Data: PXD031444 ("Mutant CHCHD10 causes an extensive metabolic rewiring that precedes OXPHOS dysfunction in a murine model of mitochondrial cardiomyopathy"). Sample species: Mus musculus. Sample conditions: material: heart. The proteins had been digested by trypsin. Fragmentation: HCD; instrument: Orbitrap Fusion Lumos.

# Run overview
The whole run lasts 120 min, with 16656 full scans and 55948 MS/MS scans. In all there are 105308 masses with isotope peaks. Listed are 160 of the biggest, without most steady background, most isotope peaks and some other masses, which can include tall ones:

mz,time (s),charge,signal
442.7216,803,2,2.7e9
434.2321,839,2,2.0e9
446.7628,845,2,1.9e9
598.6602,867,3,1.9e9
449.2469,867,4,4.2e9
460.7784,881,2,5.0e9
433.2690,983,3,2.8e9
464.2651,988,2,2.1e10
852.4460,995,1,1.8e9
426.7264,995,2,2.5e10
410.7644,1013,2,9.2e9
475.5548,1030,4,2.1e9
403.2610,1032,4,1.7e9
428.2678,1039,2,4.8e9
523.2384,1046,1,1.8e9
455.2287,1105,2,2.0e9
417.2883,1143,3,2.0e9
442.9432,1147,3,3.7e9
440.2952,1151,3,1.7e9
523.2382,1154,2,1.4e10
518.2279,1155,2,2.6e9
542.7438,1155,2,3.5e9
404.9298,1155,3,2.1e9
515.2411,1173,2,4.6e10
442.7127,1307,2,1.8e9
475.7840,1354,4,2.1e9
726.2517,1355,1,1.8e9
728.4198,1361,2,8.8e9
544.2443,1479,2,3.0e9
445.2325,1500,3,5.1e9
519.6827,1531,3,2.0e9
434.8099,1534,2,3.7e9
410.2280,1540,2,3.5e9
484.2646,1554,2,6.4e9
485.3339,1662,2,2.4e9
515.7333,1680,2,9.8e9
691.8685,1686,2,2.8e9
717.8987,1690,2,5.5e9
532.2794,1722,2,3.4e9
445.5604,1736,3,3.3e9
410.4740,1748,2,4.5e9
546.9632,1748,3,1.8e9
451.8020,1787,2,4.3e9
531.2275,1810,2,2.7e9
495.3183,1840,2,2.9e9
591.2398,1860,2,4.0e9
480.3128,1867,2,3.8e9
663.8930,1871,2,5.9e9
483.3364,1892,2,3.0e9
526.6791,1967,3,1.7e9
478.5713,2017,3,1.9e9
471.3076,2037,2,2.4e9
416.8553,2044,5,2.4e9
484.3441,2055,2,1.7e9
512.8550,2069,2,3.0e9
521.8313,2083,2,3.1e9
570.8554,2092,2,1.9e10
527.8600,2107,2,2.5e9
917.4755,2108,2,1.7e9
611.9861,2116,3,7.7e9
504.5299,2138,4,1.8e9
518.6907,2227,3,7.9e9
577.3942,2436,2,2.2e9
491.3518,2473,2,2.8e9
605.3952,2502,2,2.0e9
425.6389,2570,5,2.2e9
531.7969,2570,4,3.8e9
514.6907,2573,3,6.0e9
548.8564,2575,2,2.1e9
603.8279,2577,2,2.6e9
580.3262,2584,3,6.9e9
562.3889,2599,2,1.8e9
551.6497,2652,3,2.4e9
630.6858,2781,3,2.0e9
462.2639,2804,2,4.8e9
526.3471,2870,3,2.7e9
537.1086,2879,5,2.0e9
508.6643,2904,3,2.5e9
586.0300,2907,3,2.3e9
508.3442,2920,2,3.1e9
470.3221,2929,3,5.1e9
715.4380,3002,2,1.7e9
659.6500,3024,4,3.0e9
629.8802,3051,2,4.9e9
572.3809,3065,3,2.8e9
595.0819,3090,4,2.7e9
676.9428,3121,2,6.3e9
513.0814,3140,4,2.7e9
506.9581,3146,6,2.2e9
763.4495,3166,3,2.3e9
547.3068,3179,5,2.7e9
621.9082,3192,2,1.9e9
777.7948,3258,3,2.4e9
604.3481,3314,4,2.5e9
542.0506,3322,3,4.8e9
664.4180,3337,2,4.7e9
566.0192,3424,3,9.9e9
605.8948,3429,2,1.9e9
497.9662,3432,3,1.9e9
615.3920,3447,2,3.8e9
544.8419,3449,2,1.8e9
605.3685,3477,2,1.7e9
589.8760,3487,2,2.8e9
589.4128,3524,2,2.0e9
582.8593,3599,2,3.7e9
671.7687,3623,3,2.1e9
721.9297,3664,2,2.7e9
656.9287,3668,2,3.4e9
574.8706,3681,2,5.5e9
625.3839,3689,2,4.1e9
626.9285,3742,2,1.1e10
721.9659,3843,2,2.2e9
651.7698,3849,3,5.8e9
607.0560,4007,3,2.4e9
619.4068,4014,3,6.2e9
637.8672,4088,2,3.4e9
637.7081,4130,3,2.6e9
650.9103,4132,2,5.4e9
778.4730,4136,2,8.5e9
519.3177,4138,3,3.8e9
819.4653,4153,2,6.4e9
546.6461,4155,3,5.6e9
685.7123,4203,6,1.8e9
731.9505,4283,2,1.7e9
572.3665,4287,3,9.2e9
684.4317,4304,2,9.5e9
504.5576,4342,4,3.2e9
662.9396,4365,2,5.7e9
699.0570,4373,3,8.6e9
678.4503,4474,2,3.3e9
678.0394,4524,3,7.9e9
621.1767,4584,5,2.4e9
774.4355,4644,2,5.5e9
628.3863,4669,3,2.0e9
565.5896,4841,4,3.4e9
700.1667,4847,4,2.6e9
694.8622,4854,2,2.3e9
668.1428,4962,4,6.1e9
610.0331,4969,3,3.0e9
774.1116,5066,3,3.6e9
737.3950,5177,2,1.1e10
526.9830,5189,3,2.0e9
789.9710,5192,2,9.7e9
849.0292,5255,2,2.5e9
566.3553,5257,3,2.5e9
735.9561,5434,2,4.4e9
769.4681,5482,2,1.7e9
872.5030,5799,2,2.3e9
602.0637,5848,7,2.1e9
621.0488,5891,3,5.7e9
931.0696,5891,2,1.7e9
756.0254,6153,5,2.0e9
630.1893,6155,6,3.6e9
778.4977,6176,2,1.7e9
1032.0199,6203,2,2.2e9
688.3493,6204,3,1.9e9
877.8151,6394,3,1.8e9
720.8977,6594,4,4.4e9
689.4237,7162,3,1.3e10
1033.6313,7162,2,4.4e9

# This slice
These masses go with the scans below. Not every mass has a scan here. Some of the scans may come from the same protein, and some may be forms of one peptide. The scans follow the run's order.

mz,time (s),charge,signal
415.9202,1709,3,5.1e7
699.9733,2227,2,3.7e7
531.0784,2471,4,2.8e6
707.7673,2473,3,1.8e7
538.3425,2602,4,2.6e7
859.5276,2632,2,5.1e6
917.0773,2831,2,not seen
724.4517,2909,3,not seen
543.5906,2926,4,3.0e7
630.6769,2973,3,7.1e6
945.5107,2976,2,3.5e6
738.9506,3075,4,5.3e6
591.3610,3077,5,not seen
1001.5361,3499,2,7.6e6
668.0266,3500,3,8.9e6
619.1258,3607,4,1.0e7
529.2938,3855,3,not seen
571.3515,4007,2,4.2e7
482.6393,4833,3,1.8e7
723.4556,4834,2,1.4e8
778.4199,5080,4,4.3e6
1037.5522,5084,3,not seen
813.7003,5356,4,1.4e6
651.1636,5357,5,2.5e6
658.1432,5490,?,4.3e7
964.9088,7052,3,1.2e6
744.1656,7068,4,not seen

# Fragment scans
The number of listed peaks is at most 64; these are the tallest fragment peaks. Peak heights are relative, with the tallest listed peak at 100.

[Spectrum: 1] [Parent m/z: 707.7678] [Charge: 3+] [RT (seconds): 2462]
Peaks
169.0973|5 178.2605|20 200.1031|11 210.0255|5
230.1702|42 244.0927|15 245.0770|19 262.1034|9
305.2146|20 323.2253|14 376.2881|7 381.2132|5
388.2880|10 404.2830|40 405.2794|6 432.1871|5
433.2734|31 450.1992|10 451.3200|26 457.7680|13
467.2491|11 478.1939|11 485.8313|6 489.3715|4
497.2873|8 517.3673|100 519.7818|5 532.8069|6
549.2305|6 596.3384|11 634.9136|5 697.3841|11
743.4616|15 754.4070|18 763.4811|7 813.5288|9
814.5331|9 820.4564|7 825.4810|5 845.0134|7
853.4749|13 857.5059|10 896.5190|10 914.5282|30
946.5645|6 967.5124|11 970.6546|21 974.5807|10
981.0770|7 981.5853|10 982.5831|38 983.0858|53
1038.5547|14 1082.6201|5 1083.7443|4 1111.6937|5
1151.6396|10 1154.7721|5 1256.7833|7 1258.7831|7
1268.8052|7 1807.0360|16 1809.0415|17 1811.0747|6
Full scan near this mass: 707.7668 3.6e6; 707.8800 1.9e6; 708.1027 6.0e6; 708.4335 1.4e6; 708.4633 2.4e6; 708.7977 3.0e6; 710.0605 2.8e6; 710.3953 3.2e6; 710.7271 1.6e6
Ions assigned:
m/z 451.32: y1 +K[TMTpro]
m/z 970.65: y3 +SK[TMTpro]
m/z 485.83: y3(2+)
m/z 1083.74: y4 +I
m/z 1154.77: y5 +A
m/z 634.91: y6(2+) +N
m/z 763.48: y9(2+) +TGV
m/z 845.01: y10(2+) +Y
m/z 433.27: b1 +[TMTpro]-Q
m/z 596.34: b2 +Y
m/z 697.38: b3 +T
m/z 754.41: b4 +G
m/z 853.47: b5 +V
m/z 967.51: b6 +N
m/z 1038.55: b7 +A
m/z 1151.64: b8 +I
m/z 405.28: a1
m/z 825.48: a5
m/z 305.21: intact tag
Candidate peptides:
#1 [TMTpro]-QYTGVNAISK[TMTpro]K[TMTpro] (prob. 0.99)

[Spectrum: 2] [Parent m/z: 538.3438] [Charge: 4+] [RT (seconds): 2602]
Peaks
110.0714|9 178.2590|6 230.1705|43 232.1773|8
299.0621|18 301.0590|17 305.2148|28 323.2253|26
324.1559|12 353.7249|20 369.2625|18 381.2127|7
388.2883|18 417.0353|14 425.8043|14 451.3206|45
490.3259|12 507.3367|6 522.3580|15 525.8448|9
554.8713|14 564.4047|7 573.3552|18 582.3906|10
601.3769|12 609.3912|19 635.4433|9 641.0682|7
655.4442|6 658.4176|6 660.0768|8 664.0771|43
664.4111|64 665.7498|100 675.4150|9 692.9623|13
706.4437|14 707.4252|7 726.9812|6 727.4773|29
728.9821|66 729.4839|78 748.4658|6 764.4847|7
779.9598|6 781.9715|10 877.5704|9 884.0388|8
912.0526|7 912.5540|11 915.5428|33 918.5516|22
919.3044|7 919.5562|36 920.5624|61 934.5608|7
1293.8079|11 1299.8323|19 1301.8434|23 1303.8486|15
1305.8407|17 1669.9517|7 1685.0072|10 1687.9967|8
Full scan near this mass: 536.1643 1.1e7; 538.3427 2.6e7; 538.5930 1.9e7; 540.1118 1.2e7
Ions assigned:
m/z 451.32: y1 +K[TMTpro]
m/z 707.43: y10(2+)
m/z 369.26: b1(2+) +[TMTpro]-K[TMTpro]
m/z 425.80: b2(2+) +I
m/z 507.34: b3(2+) +Y
m/z 601.38: b5(2+) +ST
m/z 748.47: y4-NH3
m/z 305.21: intact tag
Candidate peptides:
#1 [TMTpro]-K[TMTpro]IYSTLAGTRK[TMTpro] (prob. 0.90)

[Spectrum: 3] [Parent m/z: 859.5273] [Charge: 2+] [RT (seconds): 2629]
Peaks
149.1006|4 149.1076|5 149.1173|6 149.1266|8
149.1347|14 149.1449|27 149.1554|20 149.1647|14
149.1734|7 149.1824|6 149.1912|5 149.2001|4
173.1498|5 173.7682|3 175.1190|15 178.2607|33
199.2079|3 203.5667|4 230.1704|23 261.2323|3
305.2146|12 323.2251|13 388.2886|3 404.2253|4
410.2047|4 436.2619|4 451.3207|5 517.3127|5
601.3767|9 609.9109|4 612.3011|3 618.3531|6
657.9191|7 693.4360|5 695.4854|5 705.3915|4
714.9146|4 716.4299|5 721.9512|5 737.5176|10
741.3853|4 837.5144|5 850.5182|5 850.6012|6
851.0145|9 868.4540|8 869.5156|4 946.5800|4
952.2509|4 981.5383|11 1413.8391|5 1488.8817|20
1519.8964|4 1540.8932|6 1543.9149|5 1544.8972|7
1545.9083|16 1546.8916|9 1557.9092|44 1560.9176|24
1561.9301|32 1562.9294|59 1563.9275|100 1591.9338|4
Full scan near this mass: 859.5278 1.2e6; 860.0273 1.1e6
Ions assigned:
m/z 175.12: y1 +R
m/z 404.23: y4 +AGT
m/z 517.31: y5 +L
m/z 618.35: y6 +T
m/z 705.39: y7 +S
m/z 868.45: y8 +Y
m/z 981.54: y9 +I
m/z 737.52: b1 +[TMTpro]-K[TMTpro]
m/z 850.60: b2 +I
m/z 601.38: b5(2+) +YST
m/z 657.92: b6(2+) +L
m/z 693.44: b7(2+) +A
m/z 721.95: b8(2+) +G
m/z 850.52: precursor-H2O(2+)
m/z 851.01: precursor-NH3(2+)
m/z 305.21: intact tag
Candidate peptides:
#1 [TMTpro]-K[TMTpro]IYSTLAGTR (prob. 0.99)

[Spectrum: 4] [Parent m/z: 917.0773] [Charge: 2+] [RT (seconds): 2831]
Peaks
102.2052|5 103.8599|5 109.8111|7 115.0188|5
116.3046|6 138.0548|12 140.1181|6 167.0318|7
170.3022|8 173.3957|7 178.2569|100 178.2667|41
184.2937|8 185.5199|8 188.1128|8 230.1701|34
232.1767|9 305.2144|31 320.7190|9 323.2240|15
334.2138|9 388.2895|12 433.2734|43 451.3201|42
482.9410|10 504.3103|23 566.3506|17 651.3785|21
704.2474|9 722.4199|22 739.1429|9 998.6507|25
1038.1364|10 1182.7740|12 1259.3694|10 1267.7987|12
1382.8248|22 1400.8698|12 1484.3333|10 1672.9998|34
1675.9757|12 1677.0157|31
Ions assigned:
m/z 451.32: y1 +K[TMTpro]
m/z 566.35: y2 +D
m/z 998.65: y3 +K[TMTpro]
m/z 1182.77: y5 +AL
m/z 1400.87: y7 +AF
m/z 433.27: b1 +[TMTpro]-Q
m/z 504.31: b2 +A
m/z 651.38: b3 +F
m/z 722.42: b4 +A
m/z 1267.80: b6 +LK[TMTpro]
m/z 1382.82: b7 +D
m/z 305.21: intact tag
Candidate peptides:
#1 [TMTpro]-QAFALK[TMTpro]DK[TMTpro] (prob. 0.99)

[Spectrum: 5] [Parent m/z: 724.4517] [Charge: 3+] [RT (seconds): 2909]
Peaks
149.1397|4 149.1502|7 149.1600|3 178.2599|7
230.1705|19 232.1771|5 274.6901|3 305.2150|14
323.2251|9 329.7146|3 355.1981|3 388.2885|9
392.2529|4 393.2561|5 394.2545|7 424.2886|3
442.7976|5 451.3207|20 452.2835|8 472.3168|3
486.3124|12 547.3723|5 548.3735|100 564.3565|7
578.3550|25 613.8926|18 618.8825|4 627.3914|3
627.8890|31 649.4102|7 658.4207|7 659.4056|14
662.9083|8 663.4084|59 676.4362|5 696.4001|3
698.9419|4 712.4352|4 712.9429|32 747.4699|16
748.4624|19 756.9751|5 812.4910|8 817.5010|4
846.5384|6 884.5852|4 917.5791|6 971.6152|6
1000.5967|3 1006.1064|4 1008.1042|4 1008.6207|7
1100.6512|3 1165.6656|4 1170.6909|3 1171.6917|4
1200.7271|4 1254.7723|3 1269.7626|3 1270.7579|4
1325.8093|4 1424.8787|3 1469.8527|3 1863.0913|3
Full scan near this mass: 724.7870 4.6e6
Ions assigned:
m/z 451.32: y1 +K[TMTpro]
m/z 548.37: y2 +P
m/z 274.69: y2(2+)
m/z 676.44: y3 +Q
m/z 747.47: y4 +A
m/z 846.54: y5 +V
m/z 917.58: y6 +A
m/z 1200.73: y9 +PSV
m/z 452.28: b1 +[TMTpro]-F
m/z 884.59: b2 +K[TMTpro]
m/z 442.80: b2(2+)
m/z 971.62: b3 +S
m/z 486.31: b3(2+)
m/z 578.36: b5(2+) +PS
m/z 1254.77: b6 +V
m/z 627.89: b6(2+)
m/z 1325.81: b7 +A
m/z 663.41: b7(2+)
m/z 1424.88: b8 +V
m/z 712.94: b8(2+)
m/z 748.46: b9(2+) +A
m/z 812.49: b10(2+) +Q
m/z 658.42: y3-H2O
m/z 659.41: y3-NH3
m/z 618.88: b6-H2O(2+)
m/z 424.29: a1
m/z 355.20: PSVA internal
m/z 305.22: intact tag
Candidate peptides:
#1 [TMTpro]-FK[TMTpro]SPSVAVAQPK[TMTpro] (prob. 0.99)

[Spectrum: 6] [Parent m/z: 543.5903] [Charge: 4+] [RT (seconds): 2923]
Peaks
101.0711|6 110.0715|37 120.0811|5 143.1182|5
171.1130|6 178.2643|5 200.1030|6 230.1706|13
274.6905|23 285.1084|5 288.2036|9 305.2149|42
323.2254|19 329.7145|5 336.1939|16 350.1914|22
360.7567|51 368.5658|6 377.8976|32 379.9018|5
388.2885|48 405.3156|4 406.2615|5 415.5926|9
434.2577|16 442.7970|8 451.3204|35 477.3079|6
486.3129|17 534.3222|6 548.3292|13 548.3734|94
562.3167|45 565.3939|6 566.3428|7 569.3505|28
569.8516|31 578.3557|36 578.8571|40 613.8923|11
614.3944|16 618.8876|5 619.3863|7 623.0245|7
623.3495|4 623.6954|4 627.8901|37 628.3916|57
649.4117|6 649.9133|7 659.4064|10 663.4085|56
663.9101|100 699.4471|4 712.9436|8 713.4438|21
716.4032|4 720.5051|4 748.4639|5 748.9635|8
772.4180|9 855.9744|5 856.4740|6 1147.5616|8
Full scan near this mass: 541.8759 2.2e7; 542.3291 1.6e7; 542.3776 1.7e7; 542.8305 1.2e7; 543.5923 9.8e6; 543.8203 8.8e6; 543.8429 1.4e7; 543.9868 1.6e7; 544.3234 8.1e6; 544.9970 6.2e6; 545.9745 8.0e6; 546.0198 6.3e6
The same neutral mass as scan 5, at another charge and at about the same time. Shared peaks include that scan's b5(2+), b6(2+), b7(2+), b8(2+), b9(2+), y1, y2 and y2(2+).
Ions assigned:
m/z 451.32: y1 +K[TMTpro]
m/z 548.37: y2 +P
m/z 274.69: y2(2+)
m/z 442.80: b2(2+) +[TMTpro]-FK[TMTpro]
m/z 486.31: b3(2+) +S
m/z 578.36: b5(2+) +PS
m/z 627.89: b6(2+) +V
m/z 663.41: b7(2+) +A
m/z 712.94: b8(2+) +V
m/z 748.46: b9(2+) +A
m/z 659.41: y3-NH3
m/z 477.31: b3-H2O(2+)
m/z 569.35: b5-H2O(2+)
m/z 618.89: b6-H2O(2+)
m/z 101.07: immonium Q
m/z 120.08: immonium F
m/z 305.21: intact tag
m/z 569.85: b5-H2O(2+) M+1
m/z 578.86: b5(2+) M+1
m/z 619.39: b6-H2O(2+) M+1
m/z 748.96: b9(2+) M+1
Candidate peptides:
#1 [TMTpro]-FK[TMTpro]SPSVAVAQPK[TMTpro] (prob. 0.99)

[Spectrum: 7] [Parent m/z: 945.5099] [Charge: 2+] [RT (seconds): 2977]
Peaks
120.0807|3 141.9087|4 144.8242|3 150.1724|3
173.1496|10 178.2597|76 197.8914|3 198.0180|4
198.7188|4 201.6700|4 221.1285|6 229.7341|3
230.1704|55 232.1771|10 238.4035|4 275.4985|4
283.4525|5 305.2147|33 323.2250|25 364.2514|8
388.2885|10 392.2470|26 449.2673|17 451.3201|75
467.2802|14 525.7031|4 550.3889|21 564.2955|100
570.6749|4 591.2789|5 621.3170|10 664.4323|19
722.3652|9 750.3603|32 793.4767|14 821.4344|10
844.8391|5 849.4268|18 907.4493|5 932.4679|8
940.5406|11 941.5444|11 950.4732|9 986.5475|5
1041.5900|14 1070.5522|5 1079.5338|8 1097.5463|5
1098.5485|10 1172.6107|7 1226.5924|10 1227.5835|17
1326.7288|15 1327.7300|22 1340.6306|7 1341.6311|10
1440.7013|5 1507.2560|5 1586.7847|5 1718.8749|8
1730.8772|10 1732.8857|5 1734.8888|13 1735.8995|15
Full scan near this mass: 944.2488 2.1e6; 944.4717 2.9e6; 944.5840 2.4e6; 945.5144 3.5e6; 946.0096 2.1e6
Ions assigned:
m/z 451.32: y1 +K[TMTpro]
m/z 550.39: y2 +V
m/z 664.43: y3 +N
m/z 793.48: y4 +E
m/z 940.54: y5 +F
m/z 1041.59: y6 +T
m/z 1326.73: y9 +GEV
m/z 392.25: b1 +[TMTpro]-S
m/z 449.27: b2 +G
m/z 564.30: b3 +N[Deamidated]
m/z 621.32: b4 +G
m/z 750.36: b5 +E
m/z 849.43: b6 +V
m/z 950.47: b7 +T
m/z 1097.55: b8 +F
m/z 1226.59: b9 +E
m/z 1340.63: b10 +N
m/z 932.47: b7-H2O
m/z 1079.53: b8-H2O
m/z 364.25: a1
m/z 722.37: a5
m/z 821.43: a6
m/z 120.08: immonium F
m/z 305.21: intact tag
m/z 941.54: y5 M+1
m/z 1327.73: y9 M+1
m/z 1341.63: b10 M+1
Candidate peptides:
#1 [TMTpro]-SGN[Deamidated]GEVTFENVK[TMTpro] (prob. 0.99)

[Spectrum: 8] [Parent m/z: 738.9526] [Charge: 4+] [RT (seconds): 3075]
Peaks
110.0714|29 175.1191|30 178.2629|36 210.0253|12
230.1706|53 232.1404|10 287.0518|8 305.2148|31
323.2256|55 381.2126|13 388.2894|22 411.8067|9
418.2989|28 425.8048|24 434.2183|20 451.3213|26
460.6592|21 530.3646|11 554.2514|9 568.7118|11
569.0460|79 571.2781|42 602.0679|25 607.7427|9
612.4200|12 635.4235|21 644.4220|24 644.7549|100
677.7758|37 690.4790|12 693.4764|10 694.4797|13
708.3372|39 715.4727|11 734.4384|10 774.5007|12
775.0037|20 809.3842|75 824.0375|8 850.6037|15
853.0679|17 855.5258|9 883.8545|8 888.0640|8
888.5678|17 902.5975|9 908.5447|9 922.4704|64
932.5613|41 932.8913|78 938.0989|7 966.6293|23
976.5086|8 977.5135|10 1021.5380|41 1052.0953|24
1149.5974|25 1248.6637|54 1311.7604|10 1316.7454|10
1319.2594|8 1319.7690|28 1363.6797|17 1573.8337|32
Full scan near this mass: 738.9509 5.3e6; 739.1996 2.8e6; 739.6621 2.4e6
Ions assigned:
m/z 175.12: y1 +R
m/z 434.22: y3 +MQ
m/z 571.28: y4 +H
m/z 708.34: y5 +H
m/z 809.38: y6 +T
m/z 922.47: y7 +I
m/z 1021.54: y8 +V
m/z 1149.60: y9 +Q
m/z 1248.66: y10 +V
m/z 1573.83: y13 +PID
m/z 1052.10: y15(2+) +PK[TMTpro]
m/z 418.30: b1 +[TMTpro]-L
m/z 850.60: b2 +K[TMTpro]
m/z 425.80: b2(2+)
m/z 690.48: b4(2+) +PK[TMTpro]
m/z 460.66: b4(3+)
m/z 853.07: b7(2+) +PID
m/z 569.05: b7(3+)
m/z 902.60: b8(2+) +V
m/z 602.07: b8(3+)
m/z 966.63: b9(2+) +Q
m/z 644.75: b9(3+)
m/z 677.78: b10(3+) +V
m/z 715.47: b11(3+) +I
m/z 554.25: y4-NH3
m/z 530.36: K[TMTpro]P internal
m/z 855.53: PK[TMTpro]PID internal
m/z 110.07: immonium H
m/z 305.21: intact tag
Candidate peptides:
#1 [TMTpro]-LK[TMTpro]PK[TMTpro]PIDVQVITHHMQR (prob. 0.99)

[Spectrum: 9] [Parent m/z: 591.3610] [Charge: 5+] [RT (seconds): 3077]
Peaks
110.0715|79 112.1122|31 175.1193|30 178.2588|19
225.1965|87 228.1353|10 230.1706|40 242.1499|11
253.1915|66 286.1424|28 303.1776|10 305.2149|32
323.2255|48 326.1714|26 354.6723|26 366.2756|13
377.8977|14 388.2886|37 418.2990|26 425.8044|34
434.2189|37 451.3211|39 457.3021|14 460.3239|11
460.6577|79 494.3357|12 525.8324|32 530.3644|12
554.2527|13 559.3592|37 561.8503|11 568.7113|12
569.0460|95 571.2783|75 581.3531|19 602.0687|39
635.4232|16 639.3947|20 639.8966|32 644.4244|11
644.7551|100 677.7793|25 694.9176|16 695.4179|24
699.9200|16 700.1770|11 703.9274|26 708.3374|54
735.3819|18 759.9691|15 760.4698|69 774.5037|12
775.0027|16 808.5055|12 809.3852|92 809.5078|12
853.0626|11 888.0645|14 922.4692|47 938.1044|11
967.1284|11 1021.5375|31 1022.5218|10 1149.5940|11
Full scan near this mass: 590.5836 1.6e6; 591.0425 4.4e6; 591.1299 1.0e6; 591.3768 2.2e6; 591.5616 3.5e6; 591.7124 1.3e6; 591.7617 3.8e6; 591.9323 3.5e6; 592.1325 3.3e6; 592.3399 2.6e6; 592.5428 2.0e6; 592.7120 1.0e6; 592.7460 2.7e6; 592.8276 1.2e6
Same neutral mass as scan 8, at another charge and at about the same time. Recurring here: that scan's y1, y3, y4, y5, y6, y7, y8 and y9.
Ions assigned:
m/z 175.12: y1 +R
m/z 303.18: y2 +Q
m/z 434.22: y3 +M
m/z 571.28: y4 +H
m/z 286.14: y4(2+)
m/z 708.34: y5 +H
m/z 354.67: y5(2+)
m/z 809.39: y6 +T
m/z 922.47: y7 +I
m/z 1021.54: y8 +V
m/z 1149.59: y9 +Q
m/z 418.30: b1 +[TMTpro]-L
m/z 425.80: b2(2+) +K[TMTpro]
m/z 460.66: b4(3+) +PK[TMTpro]
m/z 853.06: b7(2+) +PID
m/z 569.05: b7(3+)
m/z 602.07: b8(3+) +V
m/z 644.76: b9(3+) +Q
m/z 677.78: b10(3+) +V
m/z 554.25: y4-NH3
m/z 228.14: VQ internal
m/z 326.17: PID internal
m/z 530.36: K[TMTpro]P internal
m/z 110.07: immonium H
m/z 305.21: intact tag
Candidate peptides:
#1 [TMTpro]-LK[TMTpro]PK[TMTpro]PIDVQVITHHMQR (prob. 0.99)

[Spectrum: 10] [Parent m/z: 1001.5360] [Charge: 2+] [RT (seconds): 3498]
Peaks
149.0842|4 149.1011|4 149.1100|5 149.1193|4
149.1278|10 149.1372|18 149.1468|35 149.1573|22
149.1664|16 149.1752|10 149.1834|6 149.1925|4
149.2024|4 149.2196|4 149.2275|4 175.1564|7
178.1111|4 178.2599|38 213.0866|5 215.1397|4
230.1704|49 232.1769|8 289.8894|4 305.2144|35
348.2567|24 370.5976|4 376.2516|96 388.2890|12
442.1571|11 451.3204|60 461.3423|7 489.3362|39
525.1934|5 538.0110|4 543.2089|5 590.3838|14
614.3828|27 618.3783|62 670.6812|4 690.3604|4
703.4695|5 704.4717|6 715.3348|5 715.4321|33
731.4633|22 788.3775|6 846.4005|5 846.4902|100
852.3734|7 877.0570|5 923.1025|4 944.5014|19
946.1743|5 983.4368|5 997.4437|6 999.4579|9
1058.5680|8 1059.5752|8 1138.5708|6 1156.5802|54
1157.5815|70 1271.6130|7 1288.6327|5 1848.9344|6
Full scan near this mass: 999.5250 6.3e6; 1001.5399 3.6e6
Ions assigned:
m/z 451.32: y1 +K[TMTpro]
m/z 614.38: y2 +Y
m/z 715.43: y3 +T
m/z 944.50: y5 +ND
m/z 1156.58: y7 +PD
m/z 1271.61: y8 +D
m/z 376.25: b1 +[TMTpro]-A
m/z 489.34: b2 +L
m/z 618.38: b3 +E
m/z 731.46: b4 +L
m/z 846.49: b5 +D
m/z 1058.57: b7 +PD
m/z 1138.57: y7-H2O
m/z 348.26: a1
m/z 461.34: a2
m/z 590.38: a3
m/z 703.47: a4
m/z 213.09: DP internal
m/z 442.16: DPDN internal
m/z 543.21: PDNDT internal
m/z 305.21: intact tag
m/z 1059.58: b7 M+1
m/z 1157.58: y7 M+1
Candidate peptides:
#1 [TMTpro]-ALELDPDNDTYK[TMTpro] (prob. 0.99)

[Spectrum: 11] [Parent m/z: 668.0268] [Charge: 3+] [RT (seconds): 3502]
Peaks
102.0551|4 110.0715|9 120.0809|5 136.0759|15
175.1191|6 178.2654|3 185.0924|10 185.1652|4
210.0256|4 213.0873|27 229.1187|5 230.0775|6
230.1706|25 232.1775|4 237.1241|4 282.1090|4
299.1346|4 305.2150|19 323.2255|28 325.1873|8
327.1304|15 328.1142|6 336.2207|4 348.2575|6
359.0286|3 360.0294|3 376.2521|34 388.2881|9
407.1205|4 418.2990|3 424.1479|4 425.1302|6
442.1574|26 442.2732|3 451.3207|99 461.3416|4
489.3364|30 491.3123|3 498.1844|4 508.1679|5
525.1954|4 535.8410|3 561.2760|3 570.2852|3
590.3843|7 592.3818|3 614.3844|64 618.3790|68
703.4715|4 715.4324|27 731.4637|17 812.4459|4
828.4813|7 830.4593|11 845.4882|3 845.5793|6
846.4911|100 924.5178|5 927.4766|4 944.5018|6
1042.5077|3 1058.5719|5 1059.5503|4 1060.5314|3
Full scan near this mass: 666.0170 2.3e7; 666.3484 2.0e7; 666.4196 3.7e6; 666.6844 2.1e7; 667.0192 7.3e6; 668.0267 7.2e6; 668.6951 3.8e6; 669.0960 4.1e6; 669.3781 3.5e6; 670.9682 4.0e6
The same neutral mass as scan 10, in a different charge state and at about the same time. The peaks in common include that scan's b3, b4, b5, b7, y1, y2, y3 and y5.
Ions assigned:
m/z 451.32: y1 +K[TMTpro]
m/z 614.38: y2 +Y
m/z 715.43: y3 +T
m/z 830.46: y4 +D
m/z 944.50: y5 +N
m/z 376.25: b1 +[TMTpro]-A
m/z 489.34: b2 +L
m/z 618.38: b3 +E
m/z 731.46: b4 +L
m/z 846.49: b5 +D
m/z 1058.57: b7 +PD
m/z 812.45: y4-H2O
m/z 927.48: y5-NH3
m/z 1042.51: y6-NH3
m/z 570.29: y7-NH3(2+)
m/z 828.48: b5-H2O
m/z 348.26: a1
m/z 461.34: a2
m/z 590.38: a3
m/z 703.47: a4
m/z 185.09: DP-CO internal
m/z 213.09: DP internal
m/z 229.12: LD internal
m/z 230.08: DN internal
m/z 327.13: PDN internal
m/z 328.11: DPD internal
m/z 442.16: DPDN internal
m/z 102.06: immonium E
m/z 136.08: immonium Y
m/z 305.22: intact tag
Candidate peptides:
#1 [TMTpro]-ALELDPDNDTYK[TMTpro] (prob. 0.99)

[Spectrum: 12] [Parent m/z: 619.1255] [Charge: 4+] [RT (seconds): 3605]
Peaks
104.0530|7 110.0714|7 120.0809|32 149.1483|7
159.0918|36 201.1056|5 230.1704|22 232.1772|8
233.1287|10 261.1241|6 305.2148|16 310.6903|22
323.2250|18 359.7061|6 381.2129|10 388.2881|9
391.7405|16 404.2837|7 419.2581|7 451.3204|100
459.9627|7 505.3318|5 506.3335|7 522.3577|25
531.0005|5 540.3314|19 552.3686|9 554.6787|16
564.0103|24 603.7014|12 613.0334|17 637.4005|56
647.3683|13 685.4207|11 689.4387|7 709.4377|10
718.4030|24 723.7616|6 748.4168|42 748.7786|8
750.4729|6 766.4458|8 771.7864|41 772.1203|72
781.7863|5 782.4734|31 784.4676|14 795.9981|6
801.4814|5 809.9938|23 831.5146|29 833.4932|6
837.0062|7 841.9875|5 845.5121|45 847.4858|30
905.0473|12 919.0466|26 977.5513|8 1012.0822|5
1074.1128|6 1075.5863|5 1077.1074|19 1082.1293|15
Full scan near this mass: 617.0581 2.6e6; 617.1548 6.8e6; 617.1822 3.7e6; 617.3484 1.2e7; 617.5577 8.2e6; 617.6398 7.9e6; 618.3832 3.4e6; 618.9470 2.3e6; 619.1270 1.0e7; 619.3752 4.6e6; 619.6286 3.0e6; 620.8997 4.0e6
Ions assigned:
m/z 451.32: y1 +K[TMTpro]
m/z 637.40: y2 +W
m/z 784.47: y3 +F
m/z 689.44: b6(2+)
m/z 459.96: b6(3+)
m/z 809.99: b9(2+) +GPS
m/z 540.33: b9(3+)
m/z 845.51: b10(2+) +A
m/z 564.01: b10(3+)
m/z 919.05: b11(2+) +F
m/z 613.03: b11(3+)
m/z 1012.08: b12(2+) +W
m/z 310.69: y2-NH3(2+)
m/z 709.44: b7-NH3(2+)
m/z 801.48: b9-NH3(2+)
m/z 837.01: b10-NH3(2+)
m/z 120.08: immonium F
m/z 159.09: immonium W
m/z 305.21: intact tag
Candidate peptides:
#1 [TMTpro]-K[TMTpro]ILREEGPSAFWK[TMTpro] (prob. 0.90)

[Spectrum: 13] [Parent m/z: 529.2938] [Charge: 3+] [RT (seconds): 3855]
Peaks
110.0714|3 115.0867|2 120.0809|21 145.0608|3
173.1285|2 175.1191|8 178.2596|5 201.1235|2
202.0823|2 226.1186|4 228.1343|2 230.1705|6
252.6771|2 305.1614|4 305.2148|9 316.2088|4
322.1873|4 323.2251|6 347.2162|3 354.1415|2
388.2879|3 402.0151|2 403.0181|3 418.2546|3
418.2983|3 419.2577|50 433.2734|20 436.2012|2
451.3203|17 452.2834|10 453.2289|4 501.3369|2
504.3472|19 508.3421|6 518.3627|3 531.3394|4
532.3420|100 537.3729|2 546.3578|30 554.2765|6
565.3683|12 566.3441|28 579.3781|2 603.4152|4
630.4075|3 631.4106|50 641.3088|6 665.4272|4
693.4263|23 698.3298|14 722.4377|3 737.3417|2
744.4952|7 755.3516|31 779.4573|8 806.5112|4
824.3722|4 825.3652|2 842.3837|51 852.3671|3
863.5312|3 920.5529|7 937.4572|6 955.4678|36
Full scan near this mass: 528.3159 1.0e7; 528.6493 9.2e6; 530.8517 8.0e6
Ions assigned:
m/z 175.12: y1 +R
m/z 322.19: y2 +F
m/z 453.23: y3 +M
m/z 554.28: y4 +T
m/z 641.31: y5 +S
m/z 698.33: y6 +G
m/z 755.35: y7 +G
m/z 842.38: y8 +S
m/z 955.47: y9 +L
m/z 419.26: b1 +[TMTpro]-N
m/z 532.34: b2 +I
m/z 631.41: b3 +V
m/z 744.50: b4 +L
m/z 305.16: y2-NH3
m/z 436.20: y3-NH3
m/z 737.34: y7-H2O
m/z 824.37: y8-H2O
m/z 937.46: y9-H2O
m/z 504.35: a2
m/z 603.42: a3
m/z 145.06: SG internal
m/z 173.13: LS-CO internal
m/z 201.12: LS internal
m/z 202.08: SGG internal
m/z 120.08: immonium F
m/z 305.21: intact tag
Candidate peptides:
#1 [TMTpro]-NIVLSGGSTMFR (prob. 0.99)
Apparently also in the isolation window: [TMTpro]-QIFLGGVDK[TMTpro], 3+, precursor 528.99. Ions: y1 451.32, b2 546.36, y2 566.34, b3 693.43, y4 722.44, y5 779.46, b4 806.51, b5 863.53, b6 920.55

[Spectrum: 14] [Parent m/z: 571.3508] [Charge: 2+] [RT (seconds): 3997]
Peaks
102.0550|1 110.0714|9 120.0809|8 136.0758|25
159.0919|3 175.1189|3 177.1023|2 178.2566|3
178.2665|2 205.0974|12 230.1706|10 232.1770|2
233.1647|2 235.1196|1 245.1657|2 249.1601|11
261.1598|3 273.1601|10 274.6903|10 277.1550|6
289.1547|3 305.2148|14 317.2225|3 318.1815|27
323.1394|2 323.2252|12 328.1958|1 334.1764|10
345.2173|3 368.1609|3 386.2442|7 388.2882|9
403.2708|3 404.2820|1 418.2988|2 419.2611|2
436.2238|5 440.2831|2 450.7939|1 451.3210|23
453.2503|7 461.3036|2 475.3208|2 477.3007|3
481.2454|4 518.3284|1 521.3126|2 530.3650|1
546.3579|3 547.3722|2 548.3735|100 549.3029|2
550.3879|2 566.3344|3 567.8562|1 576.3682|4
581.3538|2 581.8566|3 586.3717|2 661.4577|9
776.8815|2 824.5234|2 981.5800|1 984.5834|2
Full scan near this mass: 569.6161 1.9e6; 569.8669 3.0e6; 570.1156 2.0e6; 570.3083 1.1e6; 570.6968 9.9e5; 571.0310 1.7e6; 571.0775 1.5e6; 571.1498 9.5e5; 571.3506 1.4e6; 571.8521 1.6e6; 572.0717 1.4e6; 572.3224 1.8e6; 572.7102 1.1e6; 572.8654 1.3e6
Ions assigned:
m/z 451.32: y1 +K[TMTpro]
m/z 548.37: y2 +P
m/z 661.46: y3 +L
m/z 824.52: y4 +Y
m/z 205.10: b2 +FG
m/z 318.18: b3 +L
m/z 481.25: b4 +Y
m/z 530.37: y2-H2O
m/z 177.10: a2
m/z 453.25: a4
m/z 249.16: LY-CO internal
m/z 277.16: LY internal
m/z 334.18: GLY internal
m/z 120.08: immonium F
m/z 136.08: immonium Y
m/z 305.21: intact tag
Candidate peptides:
#1 FGLYLPK[TMTpro] (prob. 0.95)

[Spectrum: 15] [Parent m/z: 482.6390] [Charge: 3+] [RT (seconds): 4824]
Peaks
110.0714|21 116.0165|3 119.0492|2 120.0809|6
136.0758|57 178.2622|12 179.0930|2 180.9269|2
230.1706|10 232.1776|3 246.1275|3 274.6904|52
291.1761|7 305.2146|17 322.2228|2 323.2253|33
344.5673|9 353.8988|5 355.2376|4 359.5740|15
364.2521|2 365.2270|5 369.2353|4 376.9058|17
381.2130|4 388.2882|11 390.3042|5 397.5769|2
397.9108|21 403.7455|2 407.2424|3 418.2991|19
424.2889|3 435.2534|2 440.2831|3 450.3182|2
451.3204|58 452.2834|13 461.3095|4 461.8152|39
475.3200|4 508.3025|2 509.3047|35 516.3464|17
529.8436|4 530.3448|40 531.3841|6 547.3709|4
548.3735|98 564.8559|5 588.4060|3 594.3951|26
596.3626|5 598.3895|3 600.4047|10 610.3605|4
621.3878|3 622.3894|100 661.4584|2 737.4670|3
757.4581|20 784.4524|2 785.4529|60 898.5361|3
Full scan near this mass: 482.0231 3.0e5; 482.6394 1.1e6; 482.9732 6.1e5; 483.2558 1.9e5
Relative to scan 14, the neutral mass is about 304.21 Da heavier. The peaks in common include scan 14's y1, y2 and y3. Shifted by that mass: scan 14's b2 to 509.30, b3 to 622.39, b4 to 785.45.
Ions assigned:
m/z 451.32: y1 +K[TMTpro]
m/z 548.37: y2 +P
m/z 274.69: y2(2+)
m/z 661.46: y3 +L
m/z 452.28: b1 +[TMTpro]-F
m/z 509.30: b2 +G
m/z 622.39: b3 +L
m/z 785.45: b4 +Y
m/z 898.54: b5 +L
m/z 424.29: a1
m/z 594.40: a3
m/z 757.46: a4
m/z 120.08: immonium F
m/z 136.08: immonium Y
m/z 305.21: intact tag
Candidate peptides:
#1 [TMTpro]-FGLYLPK[TMTpro] (prob. 0.98)

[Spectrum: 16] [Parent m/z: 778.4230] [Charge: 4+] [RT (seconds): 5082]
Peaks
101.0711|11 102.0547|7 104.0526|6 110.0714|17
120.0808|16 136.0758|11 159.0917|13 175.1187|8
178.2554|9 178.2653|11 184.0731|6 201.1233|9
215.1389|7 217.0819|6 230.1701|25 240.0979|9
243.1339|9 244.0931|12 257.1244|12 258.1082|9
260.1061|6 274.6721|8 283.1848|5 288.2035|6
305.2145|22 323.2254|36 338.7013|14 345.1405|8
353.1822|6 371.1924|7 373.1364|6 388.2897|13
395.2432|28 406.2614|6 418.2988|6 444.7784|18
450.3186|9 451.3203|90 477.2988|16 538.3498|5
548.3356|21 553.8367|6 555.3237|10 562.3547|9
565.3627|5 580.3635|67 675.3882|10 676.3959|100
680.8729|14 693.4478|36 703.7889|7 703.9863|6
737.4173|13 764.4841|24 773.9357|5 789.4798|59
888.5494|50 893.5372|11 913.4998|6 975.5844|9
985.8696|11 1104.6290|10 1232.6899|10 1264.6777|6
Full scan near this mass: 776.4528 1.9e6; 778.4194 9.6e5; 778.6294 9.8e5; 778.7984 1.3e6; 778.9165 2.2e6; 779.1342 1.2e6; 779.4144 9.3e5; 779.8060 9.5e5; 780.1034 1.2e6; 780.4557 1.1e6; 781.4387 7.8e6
Ions assigned:
m/z 451.32: y1 +K[TMTpro]
m/z 580.36: y2 +E
m/z 693.45: y3 +L
m/z 764.48: y4 +A
m/z 893.54: y5 +E
m/z 1264.68: y8 +QDQ
m/z 406.26: b1 +[TMTpro]-T
m/z 477.30: b2 +A
m/z 548.34: b3 +A
m/z 676.40: b4 +Q
m/z 789.48: b5 +I
m/z 888.55: b6 +V
m/z 975.58: b7 +S
m/z 1104.63: b8 +E
m/z 1232.69: b9 +Q
m/z 562.35: y2-H2O
m/z 215.14: LE-CO internal
m/z 217.08: SE internal
m/z 240.10: EQ-H2O internal
m/z 243.13: LE internal
m/z 244.09: QD internal
m/z 257.12: QQ internal
m/z 258.11: EQ internal
m/z 260.11: MQ internal
m/z 345.14: SEQ internal
m/z 353.18: QLE-H2O internal
m/z 371.19: QLE internal
m/z 373.14: DQE internal
m/z 101.07: immonium Q
m/z 102.05: immonium E
m/z 104.05: immonium M
m/z 305.21: intact tag
Candidate peptides:
#1 [TMTpro]-TAAQIVSEQQLELMQDQEALEK[TMTpro] (prob. 0.99)

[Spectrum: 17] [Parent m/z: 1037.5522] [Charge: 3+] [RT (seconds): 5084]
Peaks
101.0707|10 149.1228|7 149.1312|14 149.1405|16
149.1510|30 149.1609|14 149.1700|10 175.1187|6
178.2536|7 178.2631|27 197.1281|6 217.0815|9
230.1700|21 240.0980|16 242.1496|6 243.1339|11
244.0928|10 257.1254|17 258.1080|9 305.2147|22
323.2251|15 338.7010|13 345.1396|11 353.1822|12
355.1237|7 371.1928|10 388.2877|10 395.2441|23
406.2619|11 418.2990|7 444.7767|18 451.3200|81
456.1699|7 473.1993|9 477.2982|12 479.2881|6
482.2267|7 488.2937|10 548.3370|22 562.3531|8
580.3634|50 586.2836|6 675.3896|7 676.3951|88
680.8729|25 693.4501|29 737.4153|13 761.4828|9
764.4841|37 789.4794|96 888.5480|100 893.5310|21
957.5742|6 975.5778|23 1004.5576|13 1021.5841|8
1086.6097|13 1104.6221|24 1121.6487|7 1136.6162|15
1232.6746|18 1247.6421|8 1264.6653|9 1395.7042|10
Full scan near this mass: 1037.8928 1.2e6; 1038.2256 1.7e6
The same neutral mass as scan 16, at another charge and at about the same time. Recurring here: that scan's b8, b9, y1, y2, y3, y4, y5 and y8.
Ions assigned:
m/z 451.32: y1 +K[TMTpro]
m/z 580.36: y2 +E
m/z 693.45: y3 +L
m/z 764.48: y4 +A
m/z 893.53: y5 +E
m/z 1021.58: y6 +Q
m/z 1136.62: y7 +D
m/z 1264.67: y8 +Q
m/z 1395.70: y9 +M
m/z 406.26: b1 +[TMTpro]-T
m/z 477.30: b2 +A
m/z 548.34: b3 +A
m/z 676.40: b4 +Q
m/z 789.48: b5 +I
m/z 888.55: b6 +V
m/z 975.58: b7 +S
m/z 1104.62: b8 +E
m/z 1232.67: b9 +Q
m/z 562.35: y2-H2O
m/z 1004.56: y6-NH3
m/z 1247.64: y8-NH3
m/z 957.57: b7-H2O
m/z 1086.61: b8-H2O
m/z 761.48: a5
m/z 217.08: SE internal
m/z 240.10: EQ-H2O internal
m/z 242.15: QI internal
m/z 243.13: LE internal
m/z 244.09: QD internal
m/z 257.13: QQ internal
m/z 258.11: EQ internal
m/z 345.14: SEQ internal
m/z 353.18: QLE-H2O internal
m/z 371.19: QLE internal
m/z 473.20: SEQQ internal
m/z 101.07: immonium Q
m/z 305.21: intact tag
Candidate peptides:
#1 [TMTpro]-TAAQIVSEQQLELMQDQEALEK[TMTpro] (prob. 0.90)

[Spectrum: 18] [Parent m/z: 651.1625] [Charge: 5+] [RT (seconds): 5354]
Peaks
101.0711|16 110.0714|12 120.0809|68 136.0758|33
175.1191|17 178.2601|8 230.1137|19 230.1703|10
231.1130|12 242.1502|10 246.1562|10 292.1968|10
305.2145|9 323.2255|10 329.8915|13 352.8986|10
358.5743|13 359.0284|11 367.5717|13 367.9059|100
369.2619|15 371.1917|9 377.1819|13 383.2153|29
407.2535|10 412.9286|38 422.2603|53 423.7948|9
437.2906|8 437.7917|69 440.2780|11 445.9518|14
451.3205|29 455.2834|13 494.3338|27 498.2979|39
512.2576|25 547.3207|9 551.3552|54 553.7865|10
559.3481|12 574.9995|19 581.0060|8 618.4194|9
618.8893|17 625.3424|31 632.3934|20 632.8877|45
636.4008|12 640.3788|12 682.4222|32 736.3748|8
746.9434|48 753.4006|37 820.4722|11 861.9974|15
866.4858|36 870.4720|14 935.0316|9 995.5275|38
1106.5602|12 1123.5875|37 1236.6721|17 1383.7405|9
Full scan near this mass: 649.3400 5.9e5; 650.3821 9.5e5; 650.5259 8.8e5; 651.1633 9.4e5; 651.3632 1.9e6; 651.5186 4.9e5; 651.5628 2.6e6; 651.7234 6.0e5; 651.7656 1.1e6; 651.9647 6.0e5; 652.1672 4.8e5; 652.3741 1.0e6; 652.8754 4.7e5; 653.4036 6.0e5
Ions assigned:
m/z 175.12: y1 +R
m/z 246.16: y2 +A
m/z 383.22: y3 +H
m/z 512.26: y4 +E
m/z 625.34: y5 +L
m/z 753.40: y6 +Q
m/z 866.49: y7 +L
m/z 995.53: y8 +E
m/z 1123.59: y9 +Q
m/z 1236.67: y10 +L
m/z 1383.74: y11 +F
m/z 369.26: b1(2+) +[TMTpro]-K[TMTpro]
m/z 437.79: b2(2+) +H
m/z 292.20: b2(3+)
m/z 494.33: b3(2+) +L
m/z 329.89: b3(3+)
m/z 551.36: b4(2+) +N
m/z 367.91: b4(3+)
m/z 632.89: b5(2+) +Y
m/z 422.26: b5(3+)
m/z 682.42: b6(2+) +V
m/z 455.28: b6(3+)
m/z 746.94: b7(2+) +E
m/z 498.30: b7(3+)
m/z 820.47: b8(2+) +F
m/z 547.32: b8(3+)
m/z 581.01: b9(3+) +T
m/z 935.03: b10(2+) +Q
m/z 736.37: y6-NH3
m/z 1106.56: y9-NH3
m/z 553.79: y9-NH3(2+)
m/z 862.00: b9-H2O(2+)
m/z 230.11: TQ internal
m/z 242.15: LQ internal
m/z 371.19: LQE internal
m/z 377.18: NYV internal
m/z 101.07: immonium Q
m/z 110.07: immonium H
m/z 120.08: immonium F
m/z 136.08: immonium Y
m/z 305.21: intact tag
Candidate peptides:
#1 [TMTpro]-K[TMTpro]HLNYVEFTQFLQELQLEHAR (prob. 0.99)

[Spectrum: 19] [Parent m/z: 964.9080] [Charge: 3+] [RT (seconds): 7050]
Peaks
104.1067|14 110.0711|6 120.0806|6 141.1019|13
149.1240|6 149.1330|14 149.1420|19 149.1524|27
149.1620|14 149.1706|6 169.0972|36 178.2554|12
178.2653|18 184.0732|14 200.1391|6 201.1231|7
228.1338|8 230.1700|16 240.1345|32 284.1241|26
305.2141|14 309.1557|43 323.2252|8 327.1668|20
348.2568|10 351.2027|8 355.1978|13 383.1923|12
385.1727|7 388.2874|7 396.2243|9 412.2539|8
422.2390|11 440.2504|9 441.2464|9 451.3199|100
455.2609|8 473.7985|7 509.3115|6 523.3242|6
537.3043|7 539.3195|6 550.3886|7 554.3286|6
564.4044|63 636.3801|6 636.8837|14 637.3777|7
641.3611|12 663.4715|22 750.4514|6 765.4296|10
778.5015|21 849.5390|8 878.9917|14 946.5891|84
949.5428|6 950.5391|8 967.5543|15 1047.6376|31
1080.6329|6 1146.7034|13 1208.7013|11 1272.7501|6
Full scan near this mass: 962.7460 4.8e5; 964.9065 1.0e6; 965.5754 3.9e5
Ions assigned:
m/z 451.32: y1 +K[TMTpro]
m/z 564.40: y2 +I
m/z 663.47: y3 +V
m/z 778.50: y4 +D
m/z 849.54: y5 +A
m/z 946.59: y6 +P
m/z 473.80: y6(2+)
m/z 1047.64: y7 +T
m/z 1146.70: y8 +V
m/z 441.25: b5
m/z 554.33: b6 +L
m/z 967.55: b11
m/z 1080.63: b12 +L
m/z 1208.70: b14 +AG
m/z 537.30: b6-NH3
m/z 750.45: b8-H2O
m/z 949.54: b11-H2O
m/z 950.54: b11-NH3
m/z 141.10: PA-CO internal
m/z 169.10: PA internal
m/z 200.14: IN-CO internal
m/z 201.12: SL internal
m/z 228.13: IN internal
m/z 240.13: PAA internal
m/z 284.12: PAD internal
m/z 327.17: PAAS internal
m/z 383.19: PADV internal
m/z 385.17: TPAD internal
m/z 440.25: PAASL internal
m/z 539.32: PAASLV internal
m/z 305.21: intact tag
Candidate peptides:
#1 VGGINLLTAGALAGVPAASLVTPADVIK[TMTpro] (prob. 0.90)

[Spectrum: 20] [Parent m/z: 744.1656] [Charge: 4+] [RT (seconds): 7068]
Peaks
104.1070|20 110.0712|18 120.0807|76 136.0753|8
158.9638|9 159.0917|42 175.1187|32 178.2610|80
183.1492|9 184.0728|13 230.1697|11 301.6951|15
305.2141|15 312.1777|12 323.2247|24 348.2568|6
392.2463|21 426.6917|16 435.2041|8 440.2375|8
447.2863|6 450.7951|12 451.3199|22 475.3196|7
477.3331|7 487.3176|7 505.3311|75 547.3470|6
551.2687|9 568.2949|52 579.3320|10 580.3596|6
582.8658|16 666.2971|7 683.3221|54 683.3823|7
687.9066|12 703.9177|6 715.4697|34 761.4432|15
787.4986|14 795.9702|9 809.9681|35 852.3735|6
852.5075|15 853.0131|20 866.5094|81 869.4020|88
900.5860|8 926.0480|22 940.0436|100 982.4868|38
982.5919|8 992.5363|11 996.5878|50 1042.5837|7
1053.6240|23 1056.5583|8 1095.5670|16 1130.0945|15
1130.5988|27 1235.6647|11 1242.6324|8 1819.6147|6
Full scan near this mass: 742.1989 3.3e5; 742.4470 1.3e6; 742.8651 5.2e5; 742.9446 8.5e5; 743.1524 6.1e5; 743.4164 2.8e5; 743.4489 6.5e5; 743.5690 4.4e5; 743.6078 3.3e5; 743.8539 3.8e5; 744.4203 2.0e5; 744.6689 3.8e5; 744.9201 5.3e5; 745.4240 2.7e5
Ions assigned:
m/z 175.12: y1 +R
m/z 312.18: y2 +H
m/z 440.24: y3 +Q
m/z 568.29: y4 +Q
m/z 683.32: y5 +D
m/z 869.40: y6 +W
m/z 435.20: y6(2+)
m/z 982.49: y7 +L
m/z 1095.57: y8 +L
m/z 1242.63: y9 +F
m/z 1056.56: y16(2+)
m/z 1130.09: y17(2+) +F
m/z 392.25: b1 +[TMTpro]-S
m/z 505.33: b2 +L
m/z 715.47: b4 +PI
m/z 687.91: b9(2+)
m/z 809.97: b11(2+) +PF
m/z 866.51: b12(2+) +L
m/z 940.04: b13(2+) +F
m/z 996.59: b14(2+) +L
m/z 551.27: y4-NH3
m/z 666.30: y5-NH3
m/z 852.37: y6-NH3
m/z 426.69: y6-NH3(2+)
m/z 487.32: b2-H2O
m/z 477.33: a2
m/z 110.07: immonium H
m/z 120.08: immonium F
m/z 159.09: immonium W
m/z 305.21: intact tag
m/z 1130.60: y17(2+) M+1
Candidate peptides:
#1 [TMTpro]-SLPIFEVQRPFLFLLWDQQHR (prob. 0.99)

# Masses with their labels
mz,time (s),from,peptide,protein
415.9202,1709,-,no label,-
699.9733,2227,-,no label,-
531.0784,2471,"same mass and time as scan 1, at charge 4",[TMTpro]-QYTGVNAISK[TMTpro]K[TMTpro],Actr3
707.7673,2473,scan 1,[TMTpro]-QYTGVNAISK[TMTpro]K[TMTpro],Actr3
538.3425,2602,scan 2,[TMTpro]-K[TMTpro]IYSTLAGTRK[TMTpro],Slc25a12
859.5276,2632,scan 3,[TMTpro]-K[TMTpro]IYSTLAGTR,Slc25a12
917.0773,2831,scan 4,[TMTpro]-QAFALK[TMTpro]DK[TMTpro],Slc25a12
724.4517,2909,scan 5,[TMTpro]-FK[TMTpro]SPSVAVAQPK[TMTpro],Slc25a12
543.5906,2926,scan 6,[TMTpro]-FK[TMTpro]SPSVAVAQPK[TMTpro],Slc25a12
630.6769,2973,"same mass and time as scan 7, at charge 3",[TMTpro]-SGN[Deamidated]GEVTFENVK[TMTpro],Slc25a12
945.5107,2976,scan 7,[TMTpro]-SGN[Deamidated]GEVTFENVK[TMTpro],Slc25a12
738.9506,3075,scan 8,[TMTpro]-LK[TMTpro]PK[TMTpro]PIDVQVITHHMQR,Actr3
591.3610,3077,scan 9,[TMTpro]-LK[TMTpro]PK[TMTpro]PIDVQVITHHMQR,Actr3
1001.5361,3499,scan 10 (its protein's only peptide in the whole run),[TMTpro]-ALELDPDNDTYK[TMTpro],Sgta (rests on one peptide)
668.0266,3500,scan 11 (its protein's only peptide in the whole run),[TMTpro]-ALELDPDNDTYK[TMTpro],Sgta (rests on one peptide)
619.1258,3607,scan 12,[TMTpro]-K[TMTpro]ILREEGPSAFWK[TMTpro],Slc25a12
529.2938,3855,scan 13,[TMTpro]-NIVLSGGSTMFR,Actr3
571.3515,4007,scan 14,FGLYLPK[TMTpro],Slc25a12
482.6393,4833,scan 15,[TMTpro]-FGLYLPK[TMTpro],Slc25a12
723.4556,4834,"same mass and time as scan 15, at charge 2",[TMTpro]-FGLYLPK[TMTpro],Slc25a12
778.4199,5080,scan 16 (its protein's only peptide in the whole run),[TMTpro]-TAAQIVSEQQLELMQDQEALEK[TMTpro],Gatb (rests on one peptide)
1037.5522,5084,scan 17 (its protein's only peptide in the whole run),[TMTpro]-TAAQIVSEQQLELMQDQEALEK[TMTpro],Gatb (rests on one peptide)
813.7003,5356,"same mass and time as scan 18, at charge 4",[TMTpro]-K[TMTpro]HLNYVEFTQFLQELQLEHAR,Slc25a12
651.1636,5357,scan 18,[TMTpro]-K[TMTpro]HLNYVEFTQFLQELQLEHAR,Slc25a12
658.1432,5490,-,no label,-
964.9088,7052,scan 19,VGGINLLTAGALAGVPAASLVTPADVIK[TMTpro],Slc25a12
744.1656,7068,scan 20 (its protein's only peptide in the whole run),[TMTpro]-SLPIFEVQRPFLFLLWDQQHR,Serping1 (rests on one peptide)

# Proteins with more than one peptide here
- Scans 1, 8, 9 and 13: 3 peptides of Actin-related protein 3 (Actr3, Q99JY9). These scans cover residues 255-265, 318-329 and 358-374 of its 418 residues.
- Scans 2, 3, 4, 5, 6, 7, 12, 14, 15, 18 and 19: 9 peptides of Electrogenic aspartate/glutamate antiporter SLC25A12, mitochondrial (Slc25a12, Q8BH59). These scans cover residues 101-112, 143-171, 234-244, 516-543, 566-578 and 653-671 of its 677 residues.